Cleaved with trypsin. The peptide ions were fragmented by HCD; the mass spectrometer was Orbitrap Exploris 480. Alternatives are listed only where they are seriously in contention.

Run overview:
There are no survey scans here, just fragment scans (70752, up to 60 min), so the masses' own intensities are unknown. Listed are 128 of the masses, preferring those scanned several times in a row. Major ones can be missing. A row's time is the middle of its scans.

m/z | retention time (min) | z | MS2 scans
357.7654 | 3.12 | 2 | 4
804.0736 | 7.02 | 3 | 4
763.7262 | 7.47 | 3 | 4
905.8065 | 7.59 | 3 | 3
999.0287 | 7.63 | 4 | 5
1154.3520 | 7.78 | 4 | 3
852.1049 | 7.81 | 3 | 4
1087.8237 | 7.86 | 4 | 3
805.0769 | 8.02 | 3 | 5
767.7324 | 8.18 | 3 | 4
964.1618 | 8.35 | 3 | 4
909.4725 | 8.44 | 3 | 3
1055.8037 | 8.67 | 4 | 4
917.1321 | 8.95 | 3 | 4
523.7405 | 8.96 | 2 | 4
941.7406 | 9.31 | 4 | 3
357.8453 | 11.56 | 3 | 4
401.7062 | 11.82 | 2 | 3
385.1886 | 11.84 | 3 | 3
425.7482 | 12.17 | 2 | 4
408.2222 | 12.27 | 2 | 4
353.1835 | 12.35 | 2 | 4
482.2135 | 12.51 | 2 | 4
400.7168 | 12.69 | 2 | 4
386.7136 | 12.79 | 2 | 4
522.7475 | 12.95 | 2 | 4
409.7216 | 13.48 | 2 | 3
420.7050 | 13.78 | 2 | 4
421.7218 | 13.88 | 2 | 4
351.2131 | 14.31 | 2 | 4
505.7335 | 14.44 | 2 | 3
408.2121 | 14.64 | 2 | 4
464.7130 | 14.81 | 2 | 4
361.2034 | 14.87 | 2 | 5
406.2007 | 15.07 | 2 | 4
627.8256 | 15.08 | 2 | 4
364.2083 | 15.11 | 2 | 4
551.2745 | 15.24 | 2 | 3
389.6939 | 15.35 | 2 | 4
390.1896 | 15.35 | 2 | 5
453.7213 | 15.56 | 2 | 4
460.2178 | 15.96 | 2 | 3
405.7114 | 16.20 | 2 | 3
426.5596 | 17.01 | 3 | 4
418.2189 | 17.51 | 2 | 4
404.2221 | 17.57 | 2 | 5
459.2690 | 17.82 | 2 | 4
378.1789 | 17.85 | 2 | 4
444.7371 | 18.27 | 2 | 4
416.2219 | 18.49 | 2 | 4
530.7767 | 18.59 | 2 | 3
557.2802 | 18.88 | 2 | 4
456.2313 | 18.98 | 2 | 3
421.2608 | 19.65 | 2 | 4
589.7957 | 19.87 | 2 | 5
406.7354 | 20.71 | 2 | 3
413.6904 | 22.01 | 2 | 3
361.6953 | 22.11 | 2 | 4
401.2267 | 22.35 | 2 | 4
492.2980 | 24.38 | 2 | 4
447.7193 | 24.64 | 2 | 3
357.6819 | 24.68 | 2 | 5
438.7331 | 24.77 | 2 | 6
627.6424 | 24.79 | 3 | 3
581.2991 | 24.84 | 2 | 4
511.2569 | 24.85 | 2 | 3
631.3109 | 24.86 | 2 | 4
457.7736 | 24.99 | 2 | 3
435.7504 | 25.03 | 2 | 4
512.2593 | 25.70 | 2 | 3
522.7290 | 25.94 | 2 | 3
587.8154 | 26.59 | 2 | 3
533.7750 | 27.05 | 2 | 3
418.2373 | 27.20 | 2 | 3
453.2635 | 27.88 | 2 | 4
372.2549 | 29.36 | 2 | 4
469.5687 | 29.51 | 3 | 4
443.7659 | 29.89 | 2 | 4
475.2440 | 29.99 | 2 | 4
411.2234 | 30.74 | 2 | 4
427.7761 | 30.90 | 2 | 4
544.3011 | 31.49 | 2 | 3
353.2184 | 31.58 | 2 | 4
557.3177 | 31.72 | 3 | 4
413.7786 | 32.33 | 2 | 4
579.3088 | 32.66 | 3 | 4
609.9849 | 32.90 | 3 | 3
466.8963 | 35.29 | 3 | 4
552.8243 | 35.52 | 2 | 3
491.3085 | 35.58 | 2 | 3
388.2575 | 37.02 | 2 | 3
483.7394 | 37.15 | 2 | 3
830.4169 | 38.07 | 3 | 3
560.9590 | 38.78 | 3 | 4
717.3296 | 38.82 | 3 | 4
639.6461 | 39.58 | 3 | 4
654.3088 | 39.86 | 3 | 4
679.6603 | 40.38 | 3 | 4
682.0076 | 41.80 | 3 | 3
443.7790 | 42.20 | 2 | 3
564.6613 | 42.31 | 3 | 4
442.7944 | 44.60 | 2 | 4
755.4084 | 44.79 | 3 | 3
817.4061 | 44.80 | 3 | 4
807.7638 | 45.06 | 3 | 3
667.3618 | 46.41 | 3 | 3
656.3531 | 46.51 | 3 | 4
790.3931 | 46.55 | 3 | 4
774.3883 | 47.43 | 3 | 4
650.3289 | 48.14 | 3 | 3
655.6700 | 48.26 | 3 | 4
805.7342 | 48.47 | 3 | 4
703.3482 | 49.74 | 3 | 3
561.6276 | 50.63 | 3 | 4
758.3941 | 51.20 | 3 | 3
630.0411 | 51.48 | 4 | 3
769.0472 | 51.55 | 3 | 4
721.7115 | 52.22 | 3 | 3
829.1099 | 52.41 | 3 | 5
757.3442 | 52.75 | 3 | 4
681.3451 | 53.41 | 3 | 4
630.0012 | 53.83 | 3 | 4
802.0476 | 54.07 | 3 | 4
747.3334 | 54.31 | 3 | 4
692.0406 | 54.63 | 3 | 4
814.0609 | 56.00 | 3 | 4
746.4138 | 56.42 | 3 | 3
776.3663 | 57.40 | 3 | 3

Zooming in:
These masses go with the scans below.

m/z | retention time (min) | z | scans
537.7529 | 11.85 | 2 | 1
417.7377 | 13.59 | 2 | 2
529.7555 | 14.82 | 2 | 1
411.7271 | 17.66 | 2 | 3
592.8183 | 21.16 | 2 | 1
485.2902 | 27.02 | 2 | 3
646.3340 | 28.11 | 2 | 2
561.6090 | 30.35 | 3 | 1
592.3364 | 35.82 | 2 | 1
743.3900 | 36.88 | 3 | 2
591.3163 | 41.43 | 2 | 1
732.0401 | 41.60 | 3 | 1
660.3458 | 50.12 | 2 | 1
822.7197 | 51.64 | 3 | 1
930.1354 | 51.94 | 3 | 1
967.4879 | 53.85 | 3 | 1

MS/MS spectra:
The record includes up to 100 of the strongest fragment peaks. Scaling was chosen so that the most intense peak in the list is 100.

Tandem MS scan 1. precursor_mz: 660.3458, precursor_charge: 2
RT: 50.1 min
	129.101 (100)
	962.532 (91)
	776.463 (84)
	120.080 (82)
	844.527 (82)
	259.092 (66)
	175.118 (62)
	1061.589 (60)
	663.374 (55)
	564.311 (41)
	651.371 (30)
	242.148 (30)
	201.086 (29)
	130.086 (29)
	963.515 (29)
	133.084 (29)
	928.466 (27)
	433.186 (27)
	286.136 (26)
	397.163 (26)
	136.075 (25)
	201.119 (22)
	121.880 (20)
Top candidate: EEVGELVEFLR
How sure: 0.99
Alternative assignments: none in contention
Marked peaks: 120.080 (imm(F)) | 175.118 (y1) | 259.092 (b2) | 286.136 (int(EVG)) | 397.163 (b4-H2O) | 564.311 (y4) | 663.374 (y5) | 776.463 (y6) | 962.532 (y8) | 1061.589 (y9)

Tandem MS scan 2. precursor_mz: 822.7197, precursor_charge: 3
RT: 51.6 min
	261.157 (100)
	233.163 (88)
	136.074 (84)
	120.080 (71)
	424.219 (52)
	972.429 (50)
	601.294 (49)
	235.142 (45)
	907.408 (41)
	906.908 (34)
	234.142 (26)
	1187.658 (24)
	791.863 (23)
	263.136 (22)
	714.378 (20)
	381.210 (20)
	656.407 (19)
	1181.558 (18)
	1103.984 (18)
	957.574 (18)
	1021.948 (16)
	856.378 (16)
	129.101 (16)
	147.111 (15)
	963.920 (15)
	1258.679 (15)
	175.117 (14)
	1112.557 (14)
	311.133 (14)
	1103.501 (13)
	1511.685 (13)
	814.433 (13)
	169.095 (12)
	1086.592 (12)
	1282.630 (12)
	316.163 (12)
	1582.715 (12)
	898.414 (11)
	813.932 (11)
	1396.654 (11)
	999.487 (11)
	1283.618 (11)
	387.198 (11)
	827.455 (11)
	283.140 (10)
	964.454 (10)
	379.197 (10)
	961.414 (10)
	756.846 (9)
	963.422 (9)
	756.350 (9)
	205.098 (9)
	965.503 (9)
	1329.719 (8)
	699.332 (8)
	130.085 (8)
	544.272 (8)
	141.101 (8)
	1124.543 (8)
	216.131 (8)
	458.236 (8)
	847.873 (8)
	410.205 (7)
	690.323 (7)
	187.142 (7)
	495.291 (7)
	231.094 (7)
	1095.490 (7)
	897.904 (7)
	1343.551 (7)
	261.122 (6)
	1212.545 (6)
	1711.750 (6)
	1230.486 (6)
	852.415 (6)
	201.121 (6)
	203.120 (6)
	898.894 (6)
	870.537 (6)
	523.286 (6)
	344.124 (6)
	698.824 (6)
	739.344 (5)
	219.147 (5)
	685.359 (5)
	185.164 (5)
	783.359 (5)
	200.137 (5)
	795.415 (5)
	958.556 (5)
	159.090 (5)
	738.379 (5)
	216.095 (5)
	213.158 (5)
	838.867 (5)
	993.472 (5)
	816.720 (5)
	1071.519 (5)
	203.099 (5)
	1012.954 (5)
Top candidate: LFYVMTEADNTGC[Carbamidomethyl]HLIGYFSK
How sure: 0.99
Alternative assignments: none in contention
Marked peaks: 120.080 (imm(F)) | 129.101 (y1-H2O) | 130.085 (y1-NH3) | 136.074 (imm(Y)) | 147.111 (y1) | 203.099 (int(TE-CO)) | 216.095 (int(NT)) | 216.131 (y2-H2O) | 231.094 (int(TE)) | 233.163 (a2) | 234.142 (y2) | 235.142 (int(YV-CO)) | 261.157 (b2) | 263.136 (int(YV)) | 381.210 (y3) | 410.205 (int(FYV)) | 424.219 (b3) | 495.291 (a4) | 523.286 (b4) | 544.272 (y4) | 601.294 (y5) | 690.323 (y12-NH3++) | 698.824 (y12++) | 699.332 (y12++ 13C) | 714.378 (y6) | 756.350 (y13++) | 756.846 (y13++ 13C) | 783.359 (y14-NH3++) | 791.863 (y14++) | 816.720 (precursor-H2O+++) | 827.455 (y7) | 847.873 (y15-NH3++) | 856.378 (y15++) | 897.904 (y16-H2O++) | 906.908 (y16++) | 907.408 (y16++ 13C) | 963.422 (y17-H2O++) | 963.920 (y17-NH3++) | 972.429 (y17++) | 1012.954 (y18-H2O++) | 1021.948 (y18++) | 1103.501 (y19++) | 1124.543 (y9) | 1181.558 (y10) | 1282.630 (y11) | 1396.654 (y12) | 1511.685 (y13) | 1582.715 (y14) | 1711.750 (y15)

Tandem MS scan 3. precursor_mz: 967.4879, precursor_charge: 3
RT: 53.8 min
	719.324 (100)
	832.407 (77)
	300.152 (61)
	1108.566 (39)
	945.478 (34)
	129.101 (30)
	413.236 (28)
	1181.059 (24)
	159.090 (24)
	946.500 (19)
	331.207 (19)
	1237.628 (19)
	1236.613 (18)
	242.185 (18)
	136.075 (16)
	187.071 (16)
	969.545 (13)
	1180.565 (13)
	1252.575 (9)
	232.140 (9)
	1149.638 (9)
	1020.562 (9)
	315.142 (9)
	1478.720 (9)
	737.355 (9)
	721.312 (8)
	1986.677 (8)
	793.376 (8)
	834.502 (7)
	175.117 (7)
Top candidate: DALLKPPVWQEGGSWQYLLGTDDVGR
How sure: 0.90
Alternative assignments: none in contention
Marked peaks: 136.075 (imm(Y)) | 159.090 (imm(W)) | 175.117 (y1) | 187.071 (b2) | 232.140 (y2) | 242.185 (int(LK)) | 300.152 (b3) | 315.142 (int(WQ)) | 331.207 (y3) | 413.236 (b4) | 719.324 (y7) | 737.355 (int(PPVWQE)) | 832.407 (y8) | 834.502 (b8) | 945.478 (y9) | 1020.562 (b9) | 1108.566 (y10) | 1180.565 (y21++) | 1181.059 (y21++ 13C) | 1236.613 (y11)

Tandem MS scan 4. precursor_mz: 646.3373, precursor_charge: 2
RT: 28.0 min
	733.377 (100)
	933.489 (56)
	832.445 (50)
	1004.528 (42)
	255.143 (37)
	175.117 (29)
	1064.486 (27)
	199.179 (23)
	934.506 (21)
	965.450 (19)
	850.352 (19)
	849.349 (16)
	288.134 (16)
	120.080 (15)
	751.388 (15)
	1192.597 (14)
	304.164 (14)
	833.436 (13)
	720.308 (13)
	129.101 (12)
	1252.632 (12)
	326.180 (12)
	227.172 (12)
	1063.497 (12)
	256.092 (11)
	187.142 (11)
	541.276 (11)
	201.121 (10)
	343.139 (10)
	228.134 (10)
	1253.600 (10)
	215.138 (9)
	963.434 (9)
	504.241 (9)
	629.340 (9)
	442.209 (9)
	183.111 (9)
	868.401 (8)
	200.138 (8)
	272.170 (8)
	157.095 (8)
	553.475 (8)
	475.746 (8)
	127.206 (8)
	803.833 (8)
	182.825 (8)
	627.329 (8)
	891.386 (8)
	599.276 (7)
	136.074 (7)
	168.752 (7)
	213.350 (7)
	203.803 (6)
Top candidate: VGMATVSGVEVSR
How sure: 0.99
Alternative assignments: none in contention
Marked peaks: 129.101 (a2) | 157.095 (b2) | 175.117 (y1) | 183.111 (int(TV-H2O)) | 201.121 (int(TV)) | 288.134 (b3) | 442.209 (b5-H2O) | 541.276 (b6-H2O) | 733.377 (y7) | 832.445 (y8) | 933.489 (y9) | 1004.528 (y10) | 1192.597 (y12)

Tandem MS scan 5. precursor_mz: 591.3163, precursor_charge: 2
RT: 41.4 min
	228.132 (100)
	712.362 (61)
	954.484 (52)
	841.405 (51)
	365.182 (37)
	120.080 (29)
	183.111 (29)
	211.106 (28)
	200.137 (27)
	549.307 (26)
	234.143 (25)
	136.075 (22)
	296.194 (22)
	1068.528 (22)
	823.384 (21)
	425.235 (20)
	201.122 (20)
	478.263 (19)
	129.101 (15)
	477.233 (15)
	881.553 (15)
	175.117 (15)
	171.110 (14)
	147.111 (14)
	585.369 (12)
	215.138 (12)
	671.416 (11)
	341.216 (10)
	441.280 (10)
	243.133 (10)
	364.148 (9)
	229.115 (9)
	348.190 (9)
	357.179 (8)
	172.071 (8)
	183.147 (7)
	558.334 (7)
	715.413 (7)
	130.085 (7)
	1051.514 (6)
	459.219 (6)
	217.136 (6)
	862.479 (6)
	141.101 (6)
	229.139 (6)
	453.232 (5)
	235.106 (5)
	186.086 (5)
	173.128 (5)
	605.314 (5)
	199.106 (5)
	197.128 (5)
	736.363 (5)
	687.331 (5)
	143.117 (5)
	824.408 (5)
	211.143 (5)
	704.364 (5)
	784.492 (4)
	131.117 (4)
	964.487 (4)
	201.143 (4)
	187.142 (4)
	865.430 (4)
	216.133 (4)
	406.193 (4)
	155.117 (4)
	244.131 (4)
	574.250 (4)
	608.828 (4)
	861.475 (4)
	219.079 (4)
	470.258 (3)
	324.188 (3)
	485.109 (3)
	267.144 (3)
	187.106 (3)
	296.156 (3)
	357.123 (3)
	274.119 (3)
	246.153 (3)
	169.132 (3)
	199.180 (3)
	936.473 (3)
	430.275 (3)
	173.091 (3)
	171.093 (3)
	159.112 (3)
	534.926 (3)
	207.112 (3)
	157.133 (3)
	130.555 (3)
Top candidate: LNLEYAIMSK
How sure: 0.99
Alternative assignments: none in contention
Marked peaks: 129.101 (y1-H2O) | 130.085 (y1-NH3) | 136.075 (imm(Y)) | 147.111 (y1) | 200.137 (a2) | 207.112 (int(YA-CO)) | 211.106 (b2-NH3) | 215.138 (int(LE-CO)) | 216.133 (y2-H2O) | 219.079 (int(MS)) | 228.132 (b2) | 234.143 (y2) | 235.106 (int(YA)) | 243.133 (int(LE)) | 324.188 (b3-NH3) | 341.216 (b3) | 348.190 (int(YAI)) | 364.148 (int(EYA)) | 365.182 (y3) | 406.193 (int(LEY)) | 453.232 (b4-NH3) | 470.258 (b4) | 477.233 (int(LEYA)) | 478.263 (y4) | 549.307 (y5) | 687.331 (b6-NH3) | 712.362 (y6) | 841.405 (y7) | 936.473 (y8-H2O) | 954.484 (y8) | 1068.528 (y9)

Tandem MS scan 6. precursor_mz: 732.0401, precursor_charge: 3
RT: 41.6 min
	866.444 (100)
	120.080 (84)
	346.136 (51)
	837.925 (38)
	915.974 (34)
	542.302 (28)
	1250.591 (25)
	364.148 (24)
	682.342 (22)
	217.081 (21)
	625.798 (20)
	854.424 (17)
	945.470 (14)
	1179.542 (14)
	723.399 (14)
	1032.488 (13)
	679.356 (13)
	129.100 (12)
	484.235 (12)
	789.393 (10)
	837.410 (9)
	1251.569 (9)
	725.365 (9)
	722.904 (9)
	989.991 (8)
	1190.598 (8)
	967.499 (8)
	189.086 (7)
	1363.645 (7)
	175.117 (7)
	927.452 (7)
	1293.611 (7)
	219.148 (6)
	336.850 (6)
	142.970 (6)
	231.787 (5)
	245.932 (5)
Top candidate: DTFVGPTLIAFSHEHPGAAAR
How sure: 0.99
Alternative assignments: none in contention
Marked peaks: 120.080 (imm(F)) | 175.117 (y1) | 189.086 (a2) | 217.081 (b2) | 346.136 (b3-H2O) | 364.148 (b3) | 542.302 (y6) | 625.798 (y12++) | 679.356 (y7) | 682.342 (y13++) | 837.925 (y16++) | 866.444 (y17++) | 915.974 (y18++) | 927.452 (y9-H2O) | 945.470 (y9) | 1032.488 (y10) | 1179.542 (y11) | 1250.591 (y12)

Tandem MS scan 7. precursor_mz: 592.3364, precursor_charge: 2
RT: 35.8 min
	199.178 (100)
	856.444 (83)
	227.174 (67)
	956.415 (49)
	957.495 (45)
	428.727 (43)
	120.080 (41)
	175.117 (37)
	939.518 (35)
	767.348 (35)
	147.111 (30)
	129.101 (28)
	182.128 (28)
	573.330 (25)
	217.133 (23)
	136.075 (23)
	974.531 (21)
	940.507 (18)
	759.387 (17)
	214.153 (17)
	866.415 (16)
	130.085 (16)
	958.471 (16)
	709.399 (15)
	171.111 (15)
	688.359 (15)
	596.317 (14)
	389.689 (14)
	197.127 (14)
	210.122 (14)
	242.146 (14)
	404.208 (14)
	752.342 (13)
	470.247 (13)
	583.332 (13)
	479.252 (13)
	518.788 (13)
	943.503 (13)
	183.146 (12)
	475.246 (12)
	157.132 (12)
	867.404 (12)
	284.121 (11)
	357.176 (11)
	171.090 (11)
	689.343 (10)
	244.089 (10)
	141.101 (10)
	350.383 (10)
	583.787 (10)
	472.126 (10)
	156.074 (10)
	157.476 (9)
Top candidate: LITPAEVGVER
How sure: 0.75
Alternative assignments: none in contention
Marked peaks: 175.117 (y1) | 199.178 (a2) | 227.174 (b2) | 357.176 (int(AEVG)) | 428.727 (y8++) | 470.247 (y9-H2O++) | 479.252 (y9++) | 583.332 (precursor-H2O++) | 688.359 (y6) | 759.387 (y7) | 856.444 (y8) | 957.495 (y9)

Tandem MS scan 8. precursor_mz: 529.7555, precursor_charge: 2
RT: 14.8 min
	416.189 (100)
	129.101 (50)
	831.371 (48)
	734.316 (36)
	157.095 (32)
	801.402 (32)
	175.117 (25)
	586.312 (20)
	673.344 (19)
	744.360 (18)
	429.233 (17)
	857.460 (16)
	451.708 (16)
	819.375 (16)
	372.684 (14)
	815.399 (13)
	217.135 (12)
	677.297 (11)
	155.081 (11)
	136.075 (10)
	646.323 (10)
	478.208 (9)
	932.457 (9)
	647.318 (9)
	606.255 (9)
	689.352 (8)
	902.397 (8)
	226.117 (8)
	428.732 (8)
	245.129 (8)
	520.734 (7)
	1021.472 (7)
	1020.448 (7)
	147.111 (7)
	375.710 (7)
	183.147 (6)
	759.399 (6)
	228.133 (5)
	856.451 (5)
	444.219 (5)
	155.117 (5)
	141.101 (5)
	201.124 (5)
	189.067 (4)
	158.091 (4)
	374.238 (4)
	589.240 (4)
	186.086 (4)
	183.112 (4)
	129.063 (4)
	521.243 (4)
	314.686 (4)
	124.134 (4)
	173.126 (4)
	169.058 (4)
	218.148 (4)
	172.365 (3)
Top candidate: GVAPGAQGMDR
How sure: 0.99
Alternative assignments: none in contention
Marked peaks: 129.063 (int(GA)) | 129.101 (a2) | 155.081 (int(PG)) | 157.095 (b2) | 158.091 (y1-NH3) | 175.117 (y1) | 186.086 (int(QG)) | 189.067 (int(GM)) | 226.117 (int(APG)) | 228.133 (b3) | 416.189 (y8++) | 451.708 (y9++) | 478.208 (y4) | 521.243 (precursor-NH3++) | 589.240 (y5-NH3) | 606.255 (y5) | 677.297 (y6) | 734.316 (y7) | 831.371 (y8) | 902.397 (y9)

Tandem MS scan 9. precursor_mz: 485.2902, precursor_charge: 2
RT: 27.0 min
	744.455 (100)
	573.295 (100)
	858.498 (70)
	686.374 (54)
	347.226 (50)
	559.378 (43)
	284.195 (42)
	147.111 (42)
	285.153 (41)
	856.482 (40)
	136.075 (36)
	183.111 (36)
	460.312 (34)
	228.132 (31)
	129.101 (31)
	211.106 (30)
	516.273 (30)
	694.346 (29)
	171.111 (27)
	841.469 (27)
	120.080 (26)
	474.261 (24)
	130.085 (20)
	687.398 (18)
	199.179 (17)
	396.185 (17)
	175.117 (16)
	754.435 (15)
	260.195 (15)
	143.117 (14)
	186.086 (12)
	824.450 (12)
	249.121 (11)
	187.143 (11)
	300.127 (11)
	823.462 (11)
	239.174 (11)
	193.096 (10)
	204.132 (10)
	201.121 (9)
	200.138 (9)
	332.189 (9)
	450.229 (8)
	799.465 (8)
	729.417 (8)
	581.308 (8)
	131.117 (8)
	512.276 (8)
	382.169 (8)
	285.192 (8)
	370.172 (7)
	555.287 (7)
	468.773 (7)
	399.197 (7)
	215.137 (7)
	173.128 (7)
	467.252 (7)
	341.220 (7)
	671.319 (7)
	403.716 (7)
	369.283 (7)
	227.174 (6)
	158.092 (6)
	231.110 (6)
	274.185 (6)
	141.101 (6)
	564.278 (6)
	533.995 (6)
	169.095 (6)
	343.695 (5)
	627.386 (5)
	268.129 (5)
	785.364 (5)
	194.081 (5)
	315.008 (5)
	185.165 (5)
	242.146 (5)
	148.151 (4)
Top candidate: IGLIGPSGAGK
How sure: 0.99
Alternative assignments: none in contention
Marked peaks: 129.101 (y1-H2O) | 130.085 (y1-NH3) | 143.117 (a2) | 147.111 (y1) | 171.111 (b2) | 186.086 (int(GAG)) | 204.132 (y2) | 284.195 (b3) | 332.189 (y4) | 343.695 (y8++) | 370.172 (int(PSGAG)) | 516.273 (y6) | 555.287 (y7-H2O) | 573.295 (y7) | 686.374 (y8) | 799.465 (y9) | 823.462 (b10) | 856.482 (y10)

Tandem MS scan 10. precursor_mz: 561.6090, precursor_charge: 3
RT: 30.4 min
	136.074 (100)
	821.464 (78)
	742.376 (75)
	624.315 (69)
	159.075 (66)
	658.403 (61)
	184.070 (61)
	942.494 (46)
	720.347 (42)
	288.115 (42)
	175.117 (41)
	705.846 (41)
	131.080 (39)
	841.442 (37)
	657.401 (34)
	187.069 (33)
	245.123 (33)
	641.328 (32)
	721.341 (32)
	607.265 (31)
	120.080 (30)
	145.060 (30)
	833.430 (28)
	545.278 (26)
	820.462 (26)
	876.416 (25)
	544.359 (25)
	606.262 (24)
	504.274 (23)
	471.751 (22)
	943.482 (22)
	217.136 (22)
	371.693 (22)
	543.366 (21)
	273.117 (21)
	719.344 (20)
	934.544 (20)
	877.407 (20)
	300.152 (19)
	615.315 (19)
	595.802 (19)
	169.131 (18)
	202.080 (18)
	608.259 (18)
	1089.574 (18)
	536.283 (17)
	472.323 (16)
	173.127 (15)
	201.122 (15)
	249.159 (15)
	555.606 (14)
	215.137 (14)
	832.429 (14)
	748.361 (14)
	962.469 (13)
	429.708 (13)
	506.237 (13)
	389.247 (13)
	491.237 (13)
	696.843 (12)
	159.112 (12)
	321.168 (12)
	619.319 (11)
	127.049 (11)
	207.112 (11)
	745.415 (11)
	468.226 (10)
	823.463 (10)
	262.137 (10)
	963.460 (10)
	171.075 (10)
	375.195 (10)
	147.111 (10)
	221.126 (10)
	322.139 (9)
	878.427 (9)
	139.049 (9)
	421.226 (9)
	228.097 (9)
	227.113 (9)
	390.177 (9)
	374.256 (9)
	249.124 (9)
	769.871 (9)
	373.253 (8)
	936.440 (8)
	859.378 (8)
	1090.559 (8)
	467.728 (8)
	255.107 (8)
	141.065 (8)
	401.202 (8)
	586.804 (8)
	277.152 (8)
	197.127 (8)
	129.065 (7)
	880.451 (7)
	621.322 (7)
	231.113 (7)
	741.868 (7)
Top candidate: GSGAYGTFTVTHD[Methyl]ISR
How sure: 0.85
Alternative assignments: none in contention
Marked peaks: 120.080 (imm(F)) | 127.049 (b2-H2O) | 129.065 (int(GA)) | 131.080 (int(GT-CO)) | 136.074 (imm(Y)) | 141.065 (int(GT-H2O)) | 145.060 (b2) | 159.075 (int(GT)) | 173.127 (int(TV-CO)) | 175.117 (y1) | 184.070 (b3-H2O) | 201.122 (int(TV)) | 202.080 (b3) | 245.123 (y2-NH3) | 255.107 (b4-H2O) | 273.117 (b4) | 321.168 (y5++) | 322.139 (int(YGT)) | 371.693 (y6++) | 421.226 (y7++) | 471.751 (y8++) | 504.274 (y4) | 536.283 (y9-H2O++) | 545.278 (y9++) | 555.606 (precursor-H2O+++) | 586.804 (y10-H2O++) | 595.802 (y10++) | 615.315 (y11-H2O++) | 624.315 (y11++) | 641.328 (y5) | 696.843 (y12-H2O++) | 705.846 (y12++) | 742.376 (y6) | 769.871 (y14++) | 841.442 (y7) | 942.494 (y8)

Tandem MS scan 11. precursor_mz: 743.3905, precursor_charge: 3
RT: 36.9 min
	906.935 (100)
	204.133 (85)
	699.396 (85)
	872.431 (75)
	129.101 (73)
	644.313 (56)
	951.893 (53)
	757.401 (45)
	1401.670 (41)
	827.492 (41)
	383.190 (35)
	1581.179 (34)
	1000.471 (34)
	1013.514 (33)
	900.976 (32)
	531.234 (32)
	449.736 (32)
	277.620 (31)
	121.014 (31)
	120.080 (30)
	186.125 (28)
Top candidate: RMENIIDQC[Carbamidomethyl]LQKPADVIGK
How sure: 0.99
Alternative assignments: none in contention
Marked peaks: 129.101 (y1-H2O) | 186.125 (y2-H2O) | 204.133 (y2) | 383.190 (int(PADV)) | 531.234 (b4) | 644.313 (b5) | 699.396 (y7) | 757.401 (b6) | 827.492 (y8) | 872.431 (b7) | 906.935 (b15++) | 1000.471 (b8) | 1401.670 (b11)

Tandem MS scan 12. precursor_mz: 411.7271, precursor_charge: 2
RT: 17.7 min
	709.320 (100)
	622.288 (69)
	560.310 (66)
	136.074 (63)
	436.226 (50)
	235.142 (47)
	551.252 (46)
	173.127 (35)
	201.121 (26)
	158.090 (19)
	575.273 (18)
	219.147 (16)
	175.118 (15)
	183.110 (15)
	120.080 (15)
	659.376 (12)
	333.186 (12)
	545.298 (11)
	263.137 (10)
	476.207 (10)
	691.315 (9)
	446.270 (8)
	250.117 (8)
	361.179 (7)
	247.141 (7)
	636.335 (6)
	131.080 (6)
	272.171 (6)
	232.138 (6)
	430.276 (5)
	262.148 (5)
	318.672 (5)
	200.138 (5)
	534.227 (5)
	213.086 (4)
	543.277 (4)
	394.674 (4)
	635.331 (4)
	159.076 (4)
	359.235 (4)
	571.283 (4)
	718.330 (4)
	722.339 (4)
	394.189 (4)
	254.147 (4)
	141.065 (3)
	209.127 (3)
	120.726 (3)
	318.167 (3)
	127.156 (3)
Top candidate: YVNIASR
How sure: 0.99
Alternative assignments: none in contention
Marked peaks: 136.074 (imm(Y)) | 158.090 (y1-NH3) | 175.118 (y1) | 235.142 (a2) | 262.148 (y2) | 263.137 (b2) | 333.186 (y3) | 446.270 (y4) | 543.277 (y5-NH3) | 560.310 (y5) | 659.376 (y6)

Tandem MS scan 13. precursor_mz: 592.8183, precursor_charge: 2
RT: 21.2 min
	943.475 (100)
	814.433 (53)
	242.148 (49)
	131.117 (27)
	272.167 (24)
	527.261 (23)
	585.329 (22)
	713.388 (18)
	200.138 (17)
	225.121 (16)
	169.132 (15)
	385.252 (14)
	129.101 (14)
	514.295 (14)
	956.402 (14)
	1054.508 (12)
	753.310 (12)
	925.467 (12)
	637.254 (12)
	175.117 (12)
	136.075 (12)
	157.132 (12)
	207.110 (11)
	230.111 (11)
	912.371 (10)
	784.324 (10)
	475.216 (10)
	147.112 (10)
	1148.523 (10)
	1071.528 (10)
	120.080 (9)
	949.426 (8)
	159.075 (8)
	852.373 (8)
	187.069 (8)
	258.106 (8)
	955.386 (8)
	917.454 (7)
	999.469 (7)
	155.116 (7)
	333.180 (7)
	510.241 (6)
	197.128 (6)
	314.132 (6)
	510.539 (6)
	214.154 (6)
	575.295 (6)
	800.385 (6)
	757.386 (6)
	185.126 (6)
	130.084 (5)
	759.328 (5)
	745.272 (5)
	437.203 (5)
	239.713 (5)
Top candidate: IQETQAELPR
How sure: 0.99
Alternative assignments: none in contention
Marked peaks: 175.117 (y1) | 214.154 (a2) | 225.121 (b2-NH3) | 230.111 (int(TQ)) | 242.148 (b2) | 258.106 (int(QE)) | 272.167 (y2) | 385.252 (y3) | 514.295 (y4) | 527.261 (y9-H2O++) | 585.329 (y5) | 713.388 (y6) | 814.433 (y7) | 925.467 (y8-H2O) | 943.475 (y8) | 1054.508 (y9-NH3) | 1071.528 (y9)

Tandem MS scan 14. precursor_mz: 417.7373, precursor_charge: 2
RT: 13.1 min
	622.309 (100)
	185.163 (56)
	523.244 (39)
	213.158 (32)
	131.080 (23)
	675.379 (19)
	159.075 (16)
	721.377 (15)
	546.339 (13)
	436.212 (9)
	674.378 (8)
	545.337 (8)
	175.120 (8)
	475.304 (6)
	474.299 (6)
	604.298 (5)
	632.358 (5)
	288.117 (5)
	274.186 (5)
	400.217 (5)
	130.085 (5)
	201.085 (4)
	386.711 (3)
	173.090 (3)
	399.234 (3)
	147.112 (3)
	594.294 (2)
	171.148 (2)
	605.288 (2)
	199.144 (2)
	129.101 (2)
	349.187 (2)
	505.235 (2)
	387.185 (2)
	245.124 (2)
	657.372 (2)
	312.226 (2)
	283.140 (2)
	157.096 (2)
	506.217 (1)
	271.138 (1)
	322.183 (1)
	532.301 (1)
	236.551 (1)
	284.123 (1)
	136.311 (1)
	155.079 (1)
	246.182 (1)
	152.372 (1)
Top candidate: IVVSSSSR
How sure: 0.99
Alternative assignments: none in contention
Marked peaks: 171.148 (int(VV-CO)) | 175.120 (y1) | 185.163 (a2) | 199.144 (int(VV)) | 213.158 (b2) | 245.124 (y2-NH3) | 312.226 (b3) | 349.187 (y3) | 436.212 (y4) | 505.235 (y5-H2O) | 506.217 (y5-NH3) | 523.244 (y5) | 604.298 (y6-H2O) | 605.288 (y6-NH3) | 622.309 (y6) | 721.377 (y7)

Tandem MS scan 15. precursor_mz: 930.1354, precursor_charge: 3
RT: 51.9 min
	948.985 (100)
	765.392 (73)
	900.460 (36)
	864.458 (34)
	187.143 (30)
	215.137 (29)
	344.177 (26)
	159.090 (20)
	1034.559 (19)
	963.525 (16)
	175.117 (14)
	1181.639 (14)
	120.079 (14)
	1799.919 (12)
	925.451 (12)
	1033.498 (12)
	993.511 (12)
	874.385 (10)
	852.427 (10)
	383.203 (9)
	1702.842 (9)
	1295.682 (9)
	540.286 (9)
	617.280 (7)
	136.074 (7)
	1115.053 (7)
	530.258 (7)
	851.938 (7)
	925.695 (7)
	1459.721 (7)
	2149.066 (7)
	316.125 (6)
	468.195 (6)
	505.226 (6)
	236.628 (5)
Top candidate: TLEWSTSSPPPFYNFAVVPQIHDR
How sure: 0.90
Alternative assignments: none in contention
Marked peaks: 120.079 (imm(F)) | 136.074 (imm(Y)) | 159.090 (imm(W)) | 175.117 (y1) | 187.143 (a2) | 215.137 (b2) | 316.125 (int(EW)) | 344.177 (b3) | 383.203 (y6++) | 530.258 (b4) | 540.286 (y4) | 617.280 (b5) | 765.392 (y6) | 851.938 (y14++) | 864.458 (y7) | 874.385 (b8-H2O) | 900.460 (y15++) | 948.985 (y16++) | 963.525 (y8) | 1034.559 (y9) | 1181.639 (y10) | 1295.682 (y11) | 1702.842 (y14) | 1799.919 (y15)

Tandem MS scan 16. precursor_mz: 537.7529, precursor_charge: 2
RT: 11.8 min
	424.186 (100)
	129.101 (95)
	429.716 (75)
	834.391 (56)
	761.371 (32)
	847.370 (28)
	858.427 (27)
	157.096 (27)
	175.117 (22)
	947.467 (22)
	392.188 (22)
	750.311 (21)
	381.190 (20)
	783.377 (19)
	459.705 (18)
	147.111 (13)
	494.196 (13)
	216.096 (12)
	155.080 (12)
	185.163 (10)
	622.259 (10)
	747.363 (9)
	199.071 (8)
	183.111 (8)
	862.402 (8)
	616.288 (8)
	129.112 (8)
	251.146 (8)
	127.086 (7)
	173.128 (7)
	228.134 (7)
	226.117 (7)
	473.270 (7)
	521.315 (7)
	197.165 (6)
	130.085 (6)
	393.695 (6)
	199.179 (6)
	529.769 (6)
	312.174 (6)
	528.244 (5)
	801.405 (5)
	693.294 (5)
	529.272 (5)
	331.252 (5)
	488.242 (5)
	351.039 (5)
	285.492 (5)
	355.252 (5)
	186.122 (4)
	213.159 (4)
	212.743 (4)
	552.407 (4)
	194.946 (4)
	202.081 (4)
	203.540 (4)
Compared with scan 8, the neutral mass is about 15.99 Da heavier. Recurring here: that scan's b2, b3 and y1. Moved by the same mass: scan 8's y4 to 494.196, y5 to 622.259, y6 to 693.294, y7 to 750.311, y8 to 847.370.
Top candidate: GVAPGAQGM[Oxidation]DR
How sure: 0.99
Alternative assignments: none in contention
Marked peaks: 127.086 (int(PG-CO)) | 129.101 (a2) | 129.112 (imm(R)) | 155.080 (int(PG)) | 157.096 (b2) | 175.117 (y1) | 226.117 (int(APG)) | 228.134 (b3) | 392.188 (y8-CH4SO++) | 424.186 (y8++) | 459.705 (y9++) | 494.196 (y4) | 622.259 (y5) | 693.294 (y6) | 750.311 (y7) | 847.370 (y8)

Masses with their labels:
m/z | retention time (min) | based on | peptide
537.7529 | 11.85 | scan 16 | GVAPGAQGM[Oxidation]DR
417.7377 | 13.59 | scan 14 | IVVSSSSR
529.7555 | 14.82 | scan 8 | GVAPGAQGMDR
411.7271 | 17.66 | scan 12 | YVNIASR
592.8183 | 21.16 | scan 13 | IQETQAELPR
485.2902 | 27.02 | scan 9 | IGLIGPSGAGK
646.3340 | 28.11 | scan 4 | VGMATVSGVEVSR
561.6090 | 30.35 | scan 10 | GSGAYGTFTVTHD[Methyl]ISR
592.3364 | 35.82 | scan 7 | LITPAEVGVER (uncertain)
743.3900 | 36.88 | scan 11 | RMENIIDQC[Carbamidomethyl]LQKPADVIGK
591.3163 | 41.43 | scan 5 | LNLEYAIMSK
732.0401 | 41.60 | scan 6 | DTFVGPTLIAFSHEHPGAAAR
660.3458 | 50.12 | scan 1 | EEVGELVEFLR
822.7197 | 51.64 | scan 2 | LFYVMTEADNTGC[Carbamidomethyl]HLIGYFSK
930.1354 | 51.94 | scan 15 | TLEWSTSSPPPFYNFAVVPQIHDR
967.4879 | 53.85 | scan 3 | DALLKPPVWQEGGSWQYLLGTDDVGR